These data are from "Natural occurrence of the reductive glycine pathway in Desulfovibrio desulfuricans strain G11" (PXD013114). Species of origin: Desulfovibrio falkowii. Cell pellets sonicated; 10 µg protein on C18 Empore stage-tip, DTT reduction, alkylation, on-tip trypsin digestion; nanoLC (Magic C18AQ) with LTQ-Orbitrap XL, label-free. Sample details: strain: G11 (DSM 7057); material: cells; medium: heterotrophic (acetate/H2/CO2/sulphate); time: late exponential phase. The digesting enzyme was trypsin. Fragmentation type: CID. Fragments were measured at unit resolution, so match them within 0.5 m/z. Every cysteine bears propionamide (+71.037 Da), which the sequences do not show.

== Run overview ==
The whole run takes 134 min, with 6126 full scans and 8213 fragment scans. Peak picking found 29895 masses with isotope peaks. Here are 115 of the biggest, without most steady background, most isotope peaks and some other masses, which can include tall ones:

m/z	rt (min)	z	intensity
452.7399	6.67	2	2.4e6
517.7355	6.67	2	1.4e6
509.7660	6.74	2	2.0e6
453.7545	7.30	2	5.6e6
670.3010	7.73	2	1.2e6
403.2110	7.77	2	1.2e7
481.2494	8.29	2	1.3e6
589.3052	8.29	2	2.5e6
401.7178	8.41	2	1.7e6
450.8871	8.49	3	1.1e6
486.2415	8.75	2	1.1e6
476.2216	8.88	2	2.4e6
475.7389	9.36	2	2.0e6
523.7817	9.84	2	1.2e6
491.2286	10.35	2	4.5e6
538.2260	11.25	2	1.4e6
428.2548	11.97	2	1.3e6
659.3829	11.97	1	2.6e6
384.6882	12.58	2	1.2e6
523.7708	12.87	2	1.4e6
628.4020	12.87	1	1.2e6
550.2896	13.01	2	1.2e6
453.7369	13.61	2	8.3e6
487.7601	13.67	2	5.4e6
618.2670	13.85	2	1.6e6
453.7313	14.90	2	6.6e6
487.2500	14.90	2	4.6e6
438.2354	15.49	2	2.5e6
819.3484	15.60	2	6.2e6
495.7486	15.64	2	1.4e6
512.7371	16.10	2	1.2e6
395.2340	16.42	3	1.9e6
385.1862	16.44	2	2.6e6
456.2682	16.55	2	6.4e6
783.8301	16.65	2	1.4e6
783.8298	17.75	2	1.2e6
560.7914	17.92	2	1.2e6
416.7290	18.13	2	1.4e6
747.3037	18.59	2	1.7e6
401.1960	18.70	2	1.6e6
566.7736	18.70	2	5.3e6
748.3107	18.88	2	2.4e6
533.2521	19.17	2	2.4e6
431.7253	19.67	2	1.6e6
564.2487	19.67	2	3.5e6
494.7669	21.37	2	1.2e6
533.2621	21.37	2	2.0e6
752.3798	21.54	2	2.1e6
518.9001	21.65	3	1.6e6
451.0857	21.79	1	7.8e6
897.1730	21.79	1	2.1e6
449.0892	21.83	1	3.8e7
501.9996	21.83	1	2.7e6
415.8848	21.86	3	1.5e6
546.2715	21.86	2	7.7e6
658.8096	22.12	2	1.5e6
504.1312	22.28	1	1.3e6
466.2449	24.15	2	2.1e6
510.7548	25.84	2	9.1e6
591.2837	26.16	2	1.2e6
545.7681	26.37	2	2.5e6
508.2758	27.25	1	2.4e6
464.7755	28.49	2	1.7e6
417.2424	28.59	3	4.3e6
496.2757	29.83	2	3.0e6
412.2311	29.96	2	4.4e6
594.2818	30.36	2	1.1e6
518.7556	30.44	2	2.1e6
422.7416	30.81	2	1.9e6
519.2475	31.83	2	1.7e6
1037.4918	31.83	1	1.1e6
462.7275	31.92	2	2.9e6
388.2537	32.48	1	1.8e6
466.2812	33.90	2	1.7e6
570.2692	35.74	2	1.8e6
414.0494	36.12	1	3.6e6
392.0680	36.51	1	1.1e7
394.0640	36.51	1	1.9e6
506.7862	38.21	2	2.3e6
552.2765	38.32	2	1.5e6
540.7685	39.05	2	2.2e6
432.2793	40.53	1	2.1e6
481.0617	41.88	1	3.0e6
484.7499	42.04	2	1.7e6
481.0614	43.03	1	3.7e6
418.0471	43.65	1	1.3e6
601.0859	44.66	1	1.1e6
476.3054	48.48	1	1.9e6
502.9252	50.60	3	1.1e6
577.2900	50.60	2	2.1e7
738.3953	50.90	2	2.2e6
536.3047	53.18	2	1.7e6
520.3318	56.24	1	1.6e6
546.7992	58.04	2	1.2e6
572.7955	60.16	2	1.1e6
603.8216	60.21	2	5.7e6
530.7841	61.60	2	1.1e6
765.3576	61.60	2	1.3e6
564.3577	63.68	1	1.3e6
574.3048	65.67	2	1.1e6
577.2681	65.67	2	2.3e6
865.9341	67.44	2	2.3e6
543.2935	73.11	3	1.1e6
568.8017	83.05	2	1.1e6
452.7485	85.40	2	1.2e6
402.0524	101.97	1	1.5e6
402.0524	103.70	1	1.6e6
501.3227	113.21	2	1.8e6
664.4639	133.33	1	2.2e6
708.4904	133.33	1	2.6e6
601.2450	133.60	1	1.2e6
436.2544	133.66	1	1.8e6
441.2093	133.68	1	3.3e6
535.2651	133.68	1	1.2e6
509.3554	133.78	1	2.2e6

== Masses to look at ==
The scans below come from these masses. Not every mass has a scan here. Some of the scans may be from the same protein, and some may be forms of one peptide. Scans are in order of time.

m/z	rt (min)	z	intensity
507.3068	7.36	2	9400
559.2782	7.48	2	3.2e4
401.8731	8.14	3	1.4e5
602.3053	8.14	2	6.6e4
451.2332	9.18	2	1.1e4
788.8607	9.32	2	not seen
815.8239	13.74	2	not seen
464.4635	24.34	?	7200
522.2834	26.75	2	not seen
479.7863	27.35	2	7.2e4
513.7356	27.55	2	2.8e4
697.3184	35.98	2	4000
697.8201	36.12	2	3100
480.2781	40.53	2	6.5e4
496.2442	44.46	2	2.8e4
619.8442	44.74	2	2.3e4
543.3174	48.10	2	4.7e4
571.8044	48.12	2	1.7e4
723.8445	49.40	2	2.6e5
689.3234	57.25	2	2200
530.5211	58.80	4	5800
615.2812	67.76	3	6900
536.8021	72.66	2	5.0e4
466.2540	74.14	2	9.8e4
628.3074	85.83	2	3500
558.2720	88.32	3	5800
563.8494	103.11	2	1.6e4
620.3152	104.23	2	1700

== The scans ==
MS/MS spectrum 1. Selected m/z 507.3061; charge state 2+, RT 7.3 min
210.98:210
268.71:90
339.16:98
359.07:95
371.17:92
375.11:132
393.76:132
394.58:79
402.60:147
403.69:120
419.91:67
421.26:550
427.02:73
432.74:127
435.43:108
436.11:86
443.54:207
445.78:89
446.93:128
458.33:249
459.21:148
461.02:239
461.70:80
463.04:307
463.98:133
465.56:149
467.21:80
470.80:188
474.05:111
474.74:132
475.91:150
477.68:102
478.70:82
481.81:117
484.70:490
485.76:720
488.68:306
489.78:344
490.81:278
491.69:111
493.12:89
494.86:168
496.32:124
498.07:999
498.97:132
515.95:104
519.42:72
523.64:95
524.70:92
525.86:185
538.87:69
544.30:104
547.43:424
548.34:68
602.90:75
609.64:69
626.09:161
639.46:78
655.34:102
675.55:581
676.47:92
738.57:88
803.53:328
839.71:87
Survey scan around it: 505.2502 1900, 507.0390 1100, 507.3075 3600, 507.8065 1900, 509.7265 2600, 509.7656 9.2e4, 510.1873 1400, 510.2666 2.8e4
Suggested sequence: PIKKGDTVR (prob. 0.99)
Source protein: Peptidyl-prolyl cis-trans isomerase (Defa_07230, A0ABQ0E697)
Peaks accounted for:
ion	m/z
b3	339.16
y3	375.11
b4	467.21
precursor-H2O²⁺	498.07
y5	547.43
y5 iso1	548.34
b6	639.46
y6	675.55
y6 iso1	676.47
y7	803.53
b8	839.71

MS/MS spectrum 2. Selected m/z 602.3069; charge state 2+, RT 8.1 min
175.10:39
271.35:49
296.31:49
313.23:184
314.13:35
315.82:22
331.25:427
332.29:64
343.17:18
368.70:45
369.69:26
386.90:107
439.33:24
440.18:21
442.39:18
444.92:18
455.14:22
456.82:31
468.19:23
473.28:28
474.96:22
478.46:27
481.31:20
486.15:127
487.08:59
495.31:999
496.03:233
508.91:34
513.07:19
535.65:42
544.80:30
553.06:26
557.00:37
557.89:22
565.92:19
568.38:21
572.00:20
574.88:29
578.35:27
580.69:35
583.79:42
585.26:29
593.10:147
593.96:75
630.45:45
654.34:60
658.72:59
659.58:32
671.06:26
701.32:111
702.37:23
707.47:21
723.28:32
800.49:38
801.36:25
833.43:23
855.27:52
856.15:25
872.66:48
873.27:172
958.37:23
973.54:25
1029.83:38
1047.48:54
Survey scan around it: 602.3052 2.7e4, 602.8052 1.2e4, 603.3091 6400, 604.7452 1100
Suggested sequence: VDTAVANSDRR (prob. 0.99)
Source protein: Small ribosomal subunit protein uS19 (rpsS, A0ABQ0E9P2)
Peaks accounted for:
ion	m/z
y1	175.10
y2-H2O	313.23
y2	331.25
b4	386.90
b5-H2O	468.19
b5	486.15
y9²⁺	495.31
precursor-H2O²⁺	593.10
b7-NH3	654.34
y6-NH3	701.32
y6-NH3 iso1	702.37
b9-H2O	855.27
b9-H2O iso1	856.15
b9	873.27

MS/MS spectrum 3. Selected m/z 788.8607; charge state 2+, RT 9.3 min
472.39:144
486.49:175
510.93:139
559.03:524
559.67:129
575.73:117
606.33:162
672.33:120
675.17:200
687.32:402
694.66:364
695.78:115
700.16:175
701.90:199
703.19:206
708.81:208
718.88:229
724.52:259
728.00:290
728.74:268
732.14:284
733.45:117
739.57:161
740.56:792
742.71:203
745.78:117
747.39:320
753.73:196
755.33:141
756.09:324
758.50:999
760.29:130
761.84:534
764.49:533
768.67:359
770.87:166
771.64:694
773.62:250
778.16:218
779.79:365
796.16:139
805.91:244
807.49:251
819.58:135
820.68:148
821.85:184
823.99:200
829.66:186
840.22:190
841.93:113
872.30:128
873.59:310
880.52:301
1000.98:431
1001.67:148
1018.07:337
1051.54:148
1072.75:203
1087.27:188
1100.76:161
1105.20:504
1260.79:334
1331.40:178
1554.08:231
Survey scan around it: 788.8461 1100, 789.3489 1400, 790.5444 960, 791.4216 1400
Suggested sequence: ACASTAQDAQSPEAR (prob. 0.90)
Source protein: Leucine--tRNA ligase (leuS, A0ABQ0E643)
Peaks accounted for:
ion	m/z
y5	559.03
y6	687.32
y7	758.50
precursor-H2O²⁺	779.79
b9-H2O	872.30
y8	873.59
b10	1018.07
b11-H2O	1087.27
b11	1105.20
y12	1260.79
y13 or b13	1331.40

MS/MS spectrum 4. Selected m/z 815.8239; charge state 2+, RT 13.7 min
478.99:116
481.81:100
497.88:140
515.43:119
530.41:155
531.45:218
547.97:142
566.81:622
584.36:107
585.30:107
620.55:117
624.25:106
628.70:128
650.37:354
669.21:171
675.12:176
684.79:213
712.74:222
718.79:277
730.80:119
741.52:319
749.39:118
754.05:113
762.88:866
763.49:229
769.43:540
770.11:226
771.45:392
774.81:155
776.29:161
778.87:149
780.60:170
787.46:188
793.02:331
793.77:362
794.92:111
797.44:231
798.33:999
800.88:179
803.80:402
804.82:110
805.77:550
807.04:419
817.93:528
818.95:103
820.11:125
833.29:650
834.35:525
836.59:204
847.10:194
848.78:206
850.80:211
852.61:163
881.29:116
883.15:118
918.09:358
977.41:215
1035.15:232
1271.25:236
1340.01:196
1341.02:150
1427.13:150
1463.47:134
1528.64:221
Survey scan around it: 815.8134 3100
Suggested sequence: not identified

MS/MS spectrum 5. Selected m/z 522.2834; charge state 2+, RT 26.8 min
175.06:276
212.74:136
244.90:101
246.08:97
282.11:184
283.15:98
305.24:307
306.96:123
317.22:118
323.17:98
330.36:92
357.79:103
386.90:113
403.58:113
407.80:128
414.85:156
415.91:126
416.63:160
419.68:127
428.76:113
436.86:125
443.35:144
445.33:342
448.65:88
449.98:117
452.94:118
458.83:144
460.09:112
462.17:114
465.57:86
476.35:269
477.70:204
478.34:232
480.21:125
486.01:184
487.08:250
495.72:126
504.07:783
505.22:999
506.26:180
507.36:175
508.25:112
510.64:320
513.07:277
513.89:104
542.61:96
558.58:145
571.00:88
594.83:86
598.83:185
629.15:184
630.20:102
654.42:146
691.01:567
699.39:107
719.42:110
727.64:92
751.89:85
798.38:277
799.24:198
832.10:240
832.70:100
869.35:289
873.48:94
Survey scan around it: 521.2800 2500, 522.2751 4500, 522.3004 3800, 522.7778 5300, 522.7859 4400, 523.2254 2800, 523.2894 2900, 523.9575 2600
Suggested sequence: AVDEALQAAR (prob. 0.90)
Source protein: Uncharacterized protein (Defa_02870, A0ABQ0E502)
Peaks accounted for:
ion	m/z
y1	175.06
y3	317.22
y4	445.33
b5	486.01
precursor-H2O²⁺	513.07
y6	629.15
b8	798.38
b9	869.35
y8	873.48

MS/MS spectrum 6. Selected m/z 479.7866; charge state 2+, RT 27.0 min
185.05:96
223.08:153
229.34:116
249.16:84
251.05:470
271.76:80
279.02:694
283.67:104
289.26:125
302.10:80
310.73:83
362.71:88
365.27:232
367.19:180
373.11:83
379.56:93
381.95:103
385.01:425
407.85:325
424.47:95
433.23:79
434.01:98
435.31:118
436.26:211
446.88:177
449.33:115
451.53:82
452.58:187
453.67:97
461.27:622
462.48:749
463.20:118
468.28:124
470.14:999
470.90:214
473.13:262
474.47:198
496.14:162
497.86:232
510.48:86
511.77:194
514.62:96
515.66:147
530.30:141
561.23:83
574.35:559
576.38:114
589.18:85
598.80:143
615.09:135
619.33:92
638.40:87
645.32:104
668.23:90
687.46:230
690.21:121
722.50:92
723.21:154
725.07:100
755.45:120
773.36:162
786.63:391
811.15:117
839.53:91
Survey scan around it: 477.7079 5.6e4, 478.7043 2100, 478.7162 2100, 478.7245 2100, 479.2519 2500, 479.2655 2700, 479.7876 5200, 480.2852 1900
Suggested sequence: TAVIINTAR (prob. 0.95)
Source protein: Phosphoglycerate dehydrogenase (Defa_25000, A0ABQ0EBJ3)
Peaks accounted for:
ion	m/z
b4-H2O	367.19
y4	461.27
y5	574.35
y6	687.46
y7	786.63

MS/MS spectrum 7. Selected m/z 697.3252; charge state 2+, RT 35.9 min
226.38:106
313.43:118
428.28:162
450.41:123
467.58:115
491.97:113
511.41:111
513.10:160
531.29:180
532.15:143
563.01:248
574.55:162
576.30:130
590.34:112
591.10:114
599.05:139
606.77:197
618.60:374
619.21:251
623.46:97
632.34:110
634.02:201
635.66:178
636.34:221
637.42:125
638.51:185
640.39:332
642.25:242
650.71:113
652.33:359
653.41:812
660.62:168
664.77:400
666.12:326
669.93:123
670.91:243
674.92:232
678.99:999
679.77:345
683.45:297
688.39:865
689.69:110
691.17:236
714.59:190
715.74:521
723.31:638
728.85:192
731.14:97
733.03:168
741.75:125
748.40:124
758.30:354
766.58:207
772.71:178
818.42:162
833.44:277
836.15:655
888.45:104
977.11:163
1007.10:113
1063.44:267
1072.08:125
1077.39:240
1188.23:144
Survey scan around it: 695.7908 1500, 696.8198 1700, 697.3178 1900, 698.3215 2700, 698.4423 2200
Suggested sequence: NDTGGILSADQM[Oxidation]R (prob. 0.95)
Source protein: Phosphoglycerate dehydrogenase (Defa_25000, A0ABQ0EBJ3)
Peaks accounted for:
ion	m/z
y5-NH3	619.21
y5	636.34
y12²⁺	640.39
precursor-H2O²⁺	688.39
y6	723.31
b8	758.30
y7	836.15
y10	1063.44

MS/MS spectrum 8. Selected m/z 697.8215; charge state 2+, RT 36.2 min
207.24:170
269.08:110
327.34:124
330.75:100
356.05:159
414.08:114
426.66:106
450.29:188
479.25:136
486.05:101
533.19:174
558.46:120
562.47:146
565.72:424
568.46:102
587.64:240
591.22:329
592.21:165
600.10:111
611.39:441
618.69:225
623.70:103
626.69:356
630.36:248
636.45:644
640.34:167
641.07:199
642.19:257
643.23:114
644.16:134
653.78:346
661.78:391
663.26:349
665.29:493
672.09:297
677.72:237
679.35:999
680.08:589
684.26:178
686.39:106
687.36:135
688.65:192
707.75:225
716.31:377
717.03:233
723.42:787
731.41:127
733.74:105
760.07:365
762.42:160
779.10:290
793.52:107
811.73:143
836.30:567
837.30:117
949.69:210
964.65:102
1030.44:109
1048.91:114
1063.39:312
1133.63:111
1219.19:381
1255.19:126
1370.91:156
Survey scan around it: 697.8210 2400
Suggested sequence: NDTGGILSADQM[Oxidation]R at M+1 (prob. 0.98)
Source protein: Phosphoglycerate dehydrogenase (Defa_25000, A0ABQ0EBJ3)
Peaks accounted for:
ion	m/z
y3	450.29
b6	558.46
y5	636.45
y12²⁺	640.34
precursor-H2O²⁺	688.65
y6	723.42
y7	836.30
y7 iso1	837.30
y8	949.69
y10	1063.39

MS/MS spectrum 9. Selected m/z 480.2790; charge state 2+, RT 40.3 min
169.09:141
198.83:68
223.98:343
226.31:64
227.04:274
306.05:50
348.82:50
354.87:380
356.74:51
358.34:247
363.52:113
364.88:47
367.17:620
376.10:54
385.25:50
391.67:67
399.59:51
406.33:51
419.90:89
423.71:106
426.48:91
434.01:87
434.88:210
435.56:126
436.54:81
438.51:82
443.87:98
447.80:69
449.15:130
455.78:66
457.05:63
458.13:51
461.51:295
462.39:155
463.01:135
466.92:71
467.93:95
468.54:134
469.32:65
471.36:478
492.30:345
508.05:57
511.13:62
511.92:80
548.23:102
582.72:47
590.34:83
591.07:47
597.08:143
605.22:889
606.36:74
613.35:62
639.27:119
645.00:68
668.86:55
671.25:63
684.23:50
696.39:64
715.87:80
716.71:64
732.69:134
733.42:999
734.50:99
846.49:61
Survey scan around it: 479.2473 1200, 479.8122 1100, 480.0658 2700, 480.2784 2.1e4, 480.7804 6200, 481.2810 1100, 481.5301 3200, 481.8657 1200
Suggested sequence: ILQLESTR (prob. 0.99)
Source protein: Cupin domain-containing protein (Defa_12240, A0ABQ0E7V9)
Peaks accounted for:
ion	m/z
b2	227.04
y6²⁺	367.17
y7²⁺	423.71
precursor-H2O²⁺	471.36
y4	492.30
y5	605.22
y5 iso1	606.36
b6	684.23
y6	733.42
y6 iso1	734.50
y7	846.49

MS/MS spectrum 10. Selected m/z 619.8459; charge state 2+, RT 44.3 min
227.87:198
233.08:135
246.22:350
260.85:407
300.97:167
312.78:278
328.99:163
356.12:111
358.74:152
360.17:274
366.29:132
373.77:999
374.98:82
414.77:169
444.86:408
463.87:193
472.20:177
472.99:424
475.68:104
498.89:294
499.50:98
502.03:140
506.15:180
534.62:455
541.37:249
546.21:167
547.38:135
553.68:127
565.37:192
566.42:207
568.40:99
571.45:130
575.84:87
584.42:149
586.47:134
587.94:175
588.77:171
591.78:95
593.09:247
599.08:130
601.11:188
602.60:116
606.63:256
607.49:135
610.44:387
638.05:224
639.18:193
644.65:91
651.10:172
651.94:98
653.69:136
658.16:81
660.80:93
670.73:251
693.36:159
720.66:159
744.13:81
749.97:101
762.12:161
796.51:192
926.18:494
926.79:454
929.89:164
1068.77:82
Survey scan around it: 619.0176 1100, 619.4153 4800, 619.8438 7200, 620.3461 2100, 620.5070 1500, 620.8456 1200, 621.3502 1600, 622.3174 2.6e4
Suggested sequence: AVAAPLQDQGLR (prob. 0.99)
Source protein: DsrE family protein (Defa_22180, A0ABQ0EAD7)
Peaks accounted for:
ion	m/z
b4	312.78
y6²⁺	358.74
y4	472.99
y10²⁺	534.62
y5	587.94
precursor-H2O²⁺	610.44
b7	651.10
y8	926.18

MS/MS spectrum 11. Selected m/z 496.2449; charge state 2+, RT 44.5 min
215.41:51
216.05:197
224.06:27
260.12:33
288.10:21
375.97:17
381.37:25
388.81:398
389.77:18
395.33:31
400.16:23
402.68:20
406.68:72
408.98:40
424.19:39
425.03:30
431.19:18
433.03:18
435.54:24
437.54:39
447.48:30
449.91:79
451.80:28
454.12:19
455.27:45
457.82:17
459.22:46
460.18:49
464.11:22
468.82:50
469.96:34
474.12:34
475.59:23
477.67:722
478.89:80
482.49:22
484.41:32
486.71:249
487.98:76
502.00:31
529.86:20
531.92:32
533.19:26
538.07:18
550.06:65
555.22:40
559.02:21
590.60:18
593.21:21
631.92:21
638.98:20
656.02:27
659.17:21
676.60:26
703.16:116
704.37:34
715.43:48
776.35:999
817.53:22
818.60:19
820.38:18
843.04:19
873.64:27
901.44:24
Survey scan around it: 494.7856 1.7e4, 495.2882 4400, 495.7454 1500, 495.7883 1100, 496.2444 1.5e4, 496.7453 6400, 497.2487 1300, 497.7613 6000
Suggested sequence: TNPELFDR (prob. 0.95)
Source protein: Phosphoglycerate dehydrogenase (Defa_25000, A0ABQ0EBJ3)
Peaks accounted for:
ion	m/z
b2	216.05
y6²⁺	388.81
b4-H2O	424.19
y4-NH3	533.19
b5	555.22
y6	776.35

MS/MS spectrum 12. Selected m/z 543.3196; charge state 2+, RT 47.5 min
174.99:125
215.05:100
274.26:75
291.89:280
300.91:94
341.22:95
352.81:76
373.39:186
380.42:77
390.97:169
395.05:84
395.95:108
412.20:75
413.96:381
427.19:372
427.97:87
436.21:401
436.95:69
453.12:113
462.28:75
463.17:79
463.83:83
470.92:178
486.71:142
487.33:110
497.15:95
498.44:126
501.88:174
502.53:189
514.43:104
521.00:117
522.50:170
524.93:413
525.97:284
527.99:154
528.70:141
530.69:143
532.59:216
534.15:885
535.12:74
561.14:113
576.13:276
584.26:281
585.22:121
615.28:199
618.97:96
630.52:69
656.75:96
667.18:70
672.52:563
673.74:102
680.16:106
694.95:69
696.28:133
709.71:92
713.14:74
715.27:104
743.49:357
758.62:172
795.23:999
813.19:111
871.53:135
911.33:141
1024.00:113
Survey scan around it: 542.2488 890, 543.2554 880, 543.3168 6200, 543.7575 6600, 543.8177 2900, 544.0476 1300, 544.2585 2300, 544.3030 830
Suggested sequence: LTQAGLEVVR (prob. 0.99)
Source protein: Phosphoglycerate dehydrogenase (Defa_25000, A0ABQ0EBJ3)
Peaks accounted for:
ion	m/z
y1	174.99
b2	215.05
y2	274.26
y3	373.39
b4	413.96
y8-H2O²⁺	427.19
y8²⁺	436.21
b5-H2O	453.12
y9²⁺	486.71
precursor-H2O²⁺	534.15
b6	584.26
b6 iso1	585.22
y5	615.28
y6	672.52
b7-NH3	696.28
b7	713.14
y7	743.49
y8	871.53
b9	911.33

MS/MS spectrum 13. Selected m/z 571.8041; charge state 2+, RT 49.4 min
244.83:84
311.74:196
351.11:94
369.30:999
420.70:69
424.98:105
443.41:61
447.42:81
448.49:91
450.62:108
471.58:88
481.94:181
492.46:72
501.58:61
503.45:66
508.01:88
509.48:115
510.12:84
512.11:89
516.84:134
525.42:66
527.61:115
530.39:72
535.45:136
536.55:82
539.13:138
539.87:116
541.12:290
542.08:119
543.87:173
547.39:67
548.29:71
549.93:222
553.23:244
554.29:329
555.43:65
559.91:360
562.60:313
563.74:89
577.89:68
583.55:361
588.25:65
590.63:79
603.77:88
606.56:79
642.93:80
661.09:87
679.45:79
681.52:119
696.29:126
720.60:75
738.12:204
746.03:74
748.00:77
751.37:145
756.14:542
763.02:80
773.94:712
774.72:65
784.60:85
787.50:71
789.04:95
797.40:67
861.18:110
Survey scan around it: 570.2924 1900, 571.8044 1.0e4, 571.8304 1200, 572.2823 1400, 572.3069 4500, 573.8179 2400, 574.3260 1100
Suggested sequence: TDETITLPPR (prob. 0.99)
Source protein: Integration host factor subunit alpha (Defa_25410, A0ABQ0EB61)
Peaks accounted for:
ion	m/z
y3	369.30
y4	481.94
b5	559.91
precursor-H2O²⁺	562.60
b6	661.09
y6	696.29
b7-H2O	756.14
b7	773.94
y7	797.40

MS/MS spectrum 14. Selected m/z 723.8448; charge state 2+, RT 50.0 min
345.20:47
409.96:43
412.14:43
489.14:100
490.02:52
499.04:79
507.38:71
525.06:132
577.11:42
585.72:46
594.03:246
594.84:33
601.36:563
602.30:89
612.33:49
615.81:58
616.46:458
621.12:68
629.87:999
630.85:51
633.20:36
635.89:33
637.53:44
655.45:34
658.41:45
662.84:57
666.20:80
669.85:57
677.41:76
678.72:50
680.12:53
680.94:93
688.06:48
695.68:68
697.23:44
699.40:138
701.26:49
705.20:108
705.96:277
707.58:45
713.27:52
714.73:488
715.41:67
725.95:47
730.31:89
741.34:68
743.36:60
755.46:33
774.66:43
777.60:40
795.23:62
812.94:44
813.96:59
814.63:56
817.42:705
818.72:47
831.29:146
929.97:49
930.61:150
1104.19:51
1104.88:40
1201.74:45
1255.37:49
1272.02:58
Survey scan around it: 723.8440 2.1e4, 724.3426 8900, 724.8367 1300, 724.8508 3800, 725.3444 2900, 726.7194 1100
Suggested sequence: STGPCISNPCGLR (prob. 0.99)
Peaks accounted for:
ion	m/z
y3	345.20
a5	489.14
b5-H2O	499.04
y10²⁺	601.36
b6-H2O	612.33
y5	616.46
y11²⁺	629.87
b7-H2O	699.40
y6-NH3	713.27
precursor-H2O²⁺	714.73
y6	730.31
y7	817.42
b8	831.29
y8	930.61

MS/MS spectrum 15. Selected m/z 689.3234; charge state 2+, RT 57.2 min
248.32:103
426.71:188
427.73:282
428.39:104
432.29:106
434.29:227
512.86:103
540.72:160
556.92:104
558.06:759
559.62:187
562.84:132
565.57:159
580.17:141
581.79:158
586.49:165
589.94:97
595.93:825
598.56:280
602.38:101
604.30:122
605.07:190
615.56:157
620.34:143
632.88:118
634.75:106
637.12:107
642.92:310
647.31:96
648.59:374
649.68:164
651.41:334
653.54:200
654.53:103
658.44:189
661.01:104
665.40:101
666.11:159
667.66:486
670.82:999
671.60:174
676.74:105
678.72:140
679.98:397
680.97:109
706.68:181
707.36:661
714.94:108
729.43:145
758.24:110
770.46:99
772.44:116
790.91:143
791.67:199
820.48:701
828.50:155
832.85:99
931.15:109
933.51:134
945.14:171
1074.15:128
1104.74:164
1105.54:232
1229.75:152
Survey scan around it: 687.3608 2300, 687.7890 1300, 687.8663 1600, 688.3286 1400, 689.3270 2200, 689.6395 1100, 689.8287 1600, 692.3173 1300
Against scan 7, this peptide measures about 16.00 Da lighter. Moved by the same mass: scan 7's y5 to 620.34, y6 to 707.36, y7 to 820.48.
Suggested sequence: NDTGGILSADQMR (prob. 0.90)
Source protein: Phosphoglycerate dehydrogenase (Defa_25000, A0ABQ0EBJ3)
Peaks accounted for:
ion	m/z
y3	434.29
y5-H2O	602.38
y5	620.34
precursor-H2O²⁺	679.98
y6	707.36
y7	820.48
y8	933.51

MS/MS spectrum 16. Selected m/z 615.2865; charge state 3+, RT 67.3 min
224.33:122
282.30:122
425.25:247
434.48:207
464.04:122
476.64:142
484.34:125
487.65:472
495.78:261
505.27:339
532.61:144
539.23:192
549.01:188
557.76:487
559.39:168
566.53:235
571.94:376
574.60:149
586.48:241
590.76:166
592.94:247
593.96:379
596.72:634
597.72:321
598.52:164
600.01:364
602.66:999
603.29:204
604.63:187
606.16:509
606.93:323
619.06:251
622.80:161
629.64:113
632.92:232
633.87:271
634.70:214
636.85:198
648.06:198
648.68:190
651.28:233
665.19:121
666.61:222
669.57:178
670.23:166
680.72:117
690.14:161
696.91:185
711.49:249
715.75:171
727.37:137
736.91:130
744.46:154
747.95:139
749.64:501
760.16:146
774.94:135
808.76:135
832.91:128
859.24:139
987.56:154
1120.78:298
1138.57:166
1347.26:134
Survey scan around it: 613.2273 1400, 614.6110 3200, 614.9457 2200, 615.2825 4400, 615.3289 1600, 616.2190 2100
Suggested sequence: unidentified

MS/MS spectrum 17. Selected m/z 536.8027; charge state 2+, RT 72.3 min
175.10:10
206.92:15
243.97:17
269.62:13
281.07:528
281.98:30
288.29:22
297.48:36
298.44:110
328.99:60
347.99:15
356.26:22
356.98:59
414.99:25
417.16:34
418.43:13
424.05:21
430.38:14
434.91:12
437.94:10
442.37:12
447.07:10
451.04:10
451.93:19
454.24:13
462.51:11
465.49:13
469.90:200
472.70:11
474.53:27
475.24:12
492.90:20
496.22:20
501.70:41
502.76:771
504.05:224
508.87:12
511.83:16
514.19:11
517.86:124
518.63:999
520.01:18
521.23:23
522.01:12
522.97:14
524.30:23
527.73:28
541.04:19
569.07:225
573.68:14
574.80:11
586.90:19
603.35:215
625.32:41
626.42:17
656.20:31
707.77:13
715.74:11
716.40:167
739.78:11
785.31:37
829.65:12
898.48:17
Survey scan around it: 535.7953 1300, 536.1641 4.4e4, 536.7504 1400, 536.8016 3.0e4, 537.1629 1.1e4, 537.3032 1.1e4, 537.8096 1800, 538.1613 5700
Suggested sequence: AGDILVSEIR (prob. 0.99)
Source protein: Cupin domain-containing protein (Defa_12240, A0ABQ0E7V9)
Peaks accounted for:
ion	m/z
y2	288.29
a4	328.99
b4	356.98
y3	417.16
b5	469.90
y4	504.05
precursor-H2O²⁺	527.73
b6	569.07
y5	603.35
b7	656.20
y6	716.40
b8	785.31

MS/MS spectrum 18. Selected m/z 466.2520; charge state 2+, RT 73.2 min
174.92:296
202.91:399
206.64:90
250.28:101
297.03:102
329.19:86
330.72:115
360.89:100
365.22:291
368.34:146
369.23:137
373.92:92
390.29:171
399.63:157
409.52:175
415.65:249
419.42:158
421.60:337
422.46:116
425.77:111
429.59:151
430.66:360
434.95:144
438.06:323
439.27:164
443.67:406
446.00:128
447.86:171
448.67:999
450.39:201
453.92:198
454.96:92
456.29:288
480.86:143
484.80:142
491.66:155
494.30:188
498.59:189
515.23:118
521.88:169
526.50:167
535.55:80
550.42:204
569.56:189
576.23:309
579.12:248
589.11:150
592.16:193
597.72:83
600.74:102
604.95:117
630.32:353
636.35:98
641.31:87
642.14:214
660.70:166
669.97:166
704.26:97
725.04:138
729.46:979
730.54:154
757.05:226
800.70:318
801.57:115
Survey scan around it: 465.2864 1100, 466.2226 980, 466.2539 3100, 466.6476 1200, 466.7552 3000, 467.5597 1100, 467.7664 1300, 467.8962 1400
Suggested sequence: MAVDNLLR (prob. 0.95)
Source protein: Phosphoglycerate dehydrogenase (Defa_25000, A0ABQ0EBJ3)
Peaks accounted for:
ion	m/z
y1 or a2	174.92
b2	202.91
y4	515.23
y5	630.32
y6	729.46
y6 iso1	730.54
y7	800.70
y7 iso1	801.57

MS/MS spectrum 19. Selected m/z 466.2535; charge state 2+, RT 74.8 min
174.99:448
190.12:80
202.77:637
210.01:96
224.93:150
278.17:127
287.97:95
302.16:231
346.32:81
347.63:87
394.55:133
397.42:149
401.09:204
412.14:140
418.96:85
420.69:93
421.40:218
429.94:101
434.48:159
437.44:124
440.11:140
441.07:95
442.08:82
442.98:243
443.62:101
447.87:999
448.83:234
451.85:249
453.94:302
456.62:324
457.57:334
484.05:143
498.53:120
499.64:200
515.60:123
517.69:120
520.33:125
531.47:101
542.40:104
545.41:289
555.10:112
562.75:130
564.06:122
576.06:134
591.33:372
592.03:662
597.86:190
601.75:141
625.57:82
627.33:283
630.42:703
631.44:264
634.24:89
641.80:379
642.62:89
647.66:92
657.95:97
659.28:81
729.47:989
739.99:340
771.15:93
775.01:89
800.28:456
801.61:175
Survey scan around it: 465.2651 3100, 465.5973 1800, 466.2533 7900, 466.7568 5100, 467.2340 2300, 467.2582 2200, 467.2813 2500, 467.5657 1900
The same precursor as scan 18, but 2 min later. Recurring here: that scan's b2, y5, y6 and y7.
Suggested sequence: MAVDNLLR (prob. 0.99)
Source protein: Phosphoglycerate dehydrogenase (Defa_25000, A0ABQ0EBJ3)
Peaks accounted for:
ion	m/z
y1 or a2	174.99
b2	202.77
y2	287.97
b3	302.16
y3	401.09
precursor-H2O²⁺	457.57
y5	630.42
y5 iso1	631.44
y6	729.47
y7	800.28

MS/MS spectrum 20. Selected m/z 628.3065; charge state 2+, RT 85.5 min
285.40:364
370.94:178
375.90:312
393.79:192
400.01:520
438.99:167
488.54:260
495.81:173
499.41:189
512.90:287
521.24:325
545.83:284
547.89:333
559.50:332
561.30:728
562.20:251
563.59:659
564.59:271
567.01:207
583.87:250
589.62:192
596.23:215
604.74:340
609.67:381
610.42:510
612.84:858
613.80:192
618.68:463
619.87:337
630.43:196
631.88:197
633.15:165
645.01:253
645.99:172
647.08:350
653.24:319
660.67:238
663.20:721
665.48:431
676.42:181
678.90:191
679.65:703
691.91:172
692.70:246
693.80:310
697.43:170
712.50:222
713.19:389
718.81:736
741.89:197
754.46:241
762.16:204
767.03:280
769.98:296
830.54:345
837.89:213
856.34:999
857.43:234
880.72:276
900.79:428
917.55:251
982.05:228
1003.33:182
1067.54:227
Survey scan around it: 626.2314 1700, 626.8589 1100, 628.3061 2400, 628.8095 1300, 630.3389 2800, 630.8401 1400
Suggested sequence: LM[Oxidation]DLGFYPGAR (prob. 0.90)
Source protein: Ferrous iron transporter FeoA-like domain-containing protein (Defa_18900, A0ABQ0E9J6)
Peaks accounted for:
ion	m/z
b3	375.90
y4	400.01
b7	856.34
b7 iso1	857.43

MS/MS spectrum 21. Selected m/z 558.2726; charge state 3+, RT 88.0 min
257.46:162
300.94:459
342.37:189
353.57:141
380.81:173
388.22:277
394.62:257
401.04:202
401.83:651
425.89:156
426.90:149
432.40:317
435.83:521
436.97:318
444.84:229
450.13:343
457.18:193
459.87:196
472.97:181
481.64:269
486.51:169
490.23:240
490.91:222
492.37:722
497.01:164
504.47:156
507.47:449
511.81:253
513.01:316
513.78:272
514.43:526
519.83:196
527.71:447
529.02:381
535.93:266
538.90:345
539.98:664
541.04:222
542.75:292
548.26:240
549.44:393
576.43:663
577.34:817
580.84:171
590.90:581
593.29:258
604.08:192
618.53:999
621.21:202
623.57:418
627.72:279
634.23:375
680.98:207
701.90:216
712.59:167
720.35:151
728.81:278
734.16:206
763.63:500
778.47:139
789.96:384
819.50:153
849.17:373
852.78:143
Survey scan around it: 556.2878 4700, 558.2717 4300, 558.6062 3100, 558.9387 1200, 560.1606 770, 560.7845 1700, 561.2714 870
Suggested sequence: QCANLQAAIADAEQR (prob. 0.90)
Source protein: Keratin, type II cytoskeletal 6A (KRT6A, P02538, Homo sapiens) (or a close relative), a common contaminant
Peaks accounted for:
ion	m/z
b7²⁺	401.04
y7²⁺	401.83
y3	432.40
y9²⁺	472.97
y11²⁺	593.29
b12²⁺	621.21

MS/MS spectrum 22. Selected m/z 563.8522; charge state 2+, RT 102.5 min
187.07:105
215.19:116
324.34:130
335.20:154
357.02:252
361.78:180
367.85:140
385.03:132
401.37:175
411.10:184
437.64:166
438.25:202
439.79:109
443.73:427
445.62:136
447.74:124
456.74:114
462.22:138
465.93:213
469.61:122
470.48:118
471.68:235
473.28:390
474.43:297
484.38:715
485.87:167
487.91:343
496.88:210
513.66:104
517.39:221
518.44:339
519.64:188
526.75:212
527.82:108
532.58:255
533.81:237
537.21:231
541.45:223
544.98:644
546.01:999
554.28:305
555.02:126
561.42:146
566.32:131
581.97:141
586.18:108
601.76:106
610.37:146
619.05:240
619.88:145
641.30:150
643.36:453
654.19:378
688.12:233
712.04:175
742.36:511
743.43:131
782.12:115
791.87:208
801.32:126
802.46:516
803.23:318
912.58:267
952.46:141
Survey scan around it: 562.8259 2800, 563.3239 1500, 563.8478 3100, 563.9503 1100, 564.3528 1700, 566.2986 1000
Suggested sequence: TLGIVGLGAIGR (prob. 0.99)
Source protein: Phosphoglycerate dehydrogenase (Defa_25000, A0ABQ0EBJ3)
Peaks accounted for:
ion	m/z
a2	187.07
b2	215.19
y5	473.28
b5	484.38
b6	541.45
precursor-H2O²⁺	555.02
y6	586.18
y7	643.36
b7	654.19
y8	742.36
y8 iso1	743.43
y10	912.58
b11	952.46

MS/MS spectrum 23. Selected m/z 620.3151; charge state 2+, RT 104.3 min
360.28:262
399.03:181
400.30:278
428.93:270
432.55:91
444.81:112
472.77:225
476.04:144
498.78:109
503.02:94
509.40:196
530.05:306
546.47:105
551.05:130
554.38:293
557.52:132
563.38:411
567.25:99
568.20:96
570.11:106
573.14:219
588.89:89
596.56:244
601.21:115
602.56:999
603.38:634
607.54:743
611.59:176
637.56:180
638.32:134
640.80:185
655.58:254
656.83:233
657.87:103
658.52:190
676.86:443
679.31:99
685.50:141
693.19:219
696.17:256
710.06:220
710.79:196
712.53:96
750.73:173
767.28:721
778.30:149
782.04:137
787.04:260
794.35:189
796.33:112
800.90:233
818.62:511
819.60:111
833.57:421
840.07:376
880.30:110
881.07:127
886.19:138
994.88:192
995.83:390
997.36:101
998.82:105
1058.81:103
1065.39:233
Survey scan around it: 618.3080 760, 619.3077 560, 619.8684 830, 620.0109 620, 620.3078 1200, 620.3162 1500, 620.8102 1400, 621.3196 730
Suggested sequence: LMDLGFYPGAR (prob. 0.99)
Source protein: Ferrous iron transporter FeoA-like domain-containing protein (Defa_18900, A0ABQ0E9J6)
Peaks accounted for:
ion	m/z
y4	400.30
b5	530.05
y5	563.38
y6	710.06
y7	767.28
b7	840.07
y8	880.30
b10	1065.39

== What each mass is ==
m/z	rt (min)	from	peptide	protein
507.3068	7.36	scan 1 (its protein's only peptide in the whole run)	PIKKGDTVR	Peptidyl-prolyl cis-trans isomerase (A0ABQ0E697) (rests on one peptide)
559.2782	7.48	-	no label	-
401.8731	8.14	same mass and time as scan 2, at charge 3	VDTAVANSDRR	rpsS
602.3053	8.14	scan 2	VDTAVANSDRR	rpsS
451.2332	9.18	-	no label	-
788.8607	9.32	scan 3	ACASTAQDAQSPEAR	leuS
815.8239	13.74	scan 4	no label	-
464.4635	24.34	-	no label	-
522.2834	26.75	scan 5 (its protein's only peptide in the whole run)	AVDEALQAAR	Uncharacterized protein (A0ABQ0E502) (rests on one peptide)
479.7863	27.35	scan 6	TAVIINTAR	Phosphoglycerate dehydrogenase (A0ABQ0EBJ3)
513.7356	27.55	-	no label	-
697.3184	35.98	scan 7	NDTGGILSADQM[Oxidation]R	Phosphoglycerate dehydrogenase (A0ABQ0EBJ3)
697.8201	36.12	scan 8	NDTGGILSADQM[Oxidation]R at M+1	Phosphoglycerate dehydrogenase (A0ABQ0EBJ3)
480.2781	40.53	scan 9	ILQLESTR	Cupin domain-containing protein (A0ABQ0E7V9)
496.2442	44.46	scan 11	TNPELFDR	Phosphoglycerate dehydrogenase (A0ABQ0EBJ3)
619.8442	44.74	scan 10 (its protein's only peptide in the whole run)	AVAAPLQDQGLR	DsrE family protein (A0ABQ0EAD7) (rests on one peptide)
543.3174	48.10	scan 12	LTQAGLEVVR	Phosphoglycerate dehydrogenase (A0ABQ0EBJ3)
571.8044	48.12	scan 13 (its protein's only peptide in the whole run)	TDETITLPPR	Integration host factor subunit alpha (A0ABQ0EB61) (rests on one peptide)
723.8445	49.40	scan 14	STGPCISNPCGLR	-
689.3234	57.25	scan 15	NDTGGILSADQMR	Phosphoglycerate dehydrogenase (A0ABQ0EBJ3)
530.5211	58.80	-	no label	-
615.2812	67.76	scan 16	no label	-
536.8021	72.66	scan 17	AGDILVSEIR	Cupin domain-containing protein (A0ABQ0E7V9)
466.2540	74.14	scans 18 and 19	MAVDNLLR	Phosphoglycerate dehydrogenase (A0ABQ0EBJ3)
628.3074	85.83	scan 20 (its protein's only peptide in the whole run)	LM[Oxidation]DLGFYPGAR	Ferrous iron transporter FeoA-like domain-containing protein (A0ABQ0E9J6) (rests on one peptide)
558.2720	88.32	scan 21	QCANLQAAIADAEQR	KRT6A of Homo sapiens (or a close relative), a contaminant
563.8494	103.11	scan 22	TLGIVGLGAIGR	Phosphoglycerate dehydrogenase (A0ABQ0EBJ3)
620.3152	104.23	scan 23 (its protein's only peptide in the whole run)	LMDLGFYPGAR	Ferrous iron transporter FeoA-like domain-containing protein (A0ABQ0E9J6) (rests on one peptide)

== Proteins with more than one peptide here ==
- Scans 6, 7, 8, 11, 12, 15, 18, 19 and 22: 6 peptides of Phosphoglycerate dehydrogenase (Defa_25000, A0ABQ0EBJ3). These scans cover residues 13-43, 145-156, 226-234 and 296-303 of its 309 residues.
- Scans 9 and 17: 2 peptides of Cupin domain-containing protein (Defa_12240, A0ABQ0E7V9). These scans cover residues 3-10 and 76-85 of its 106 residues.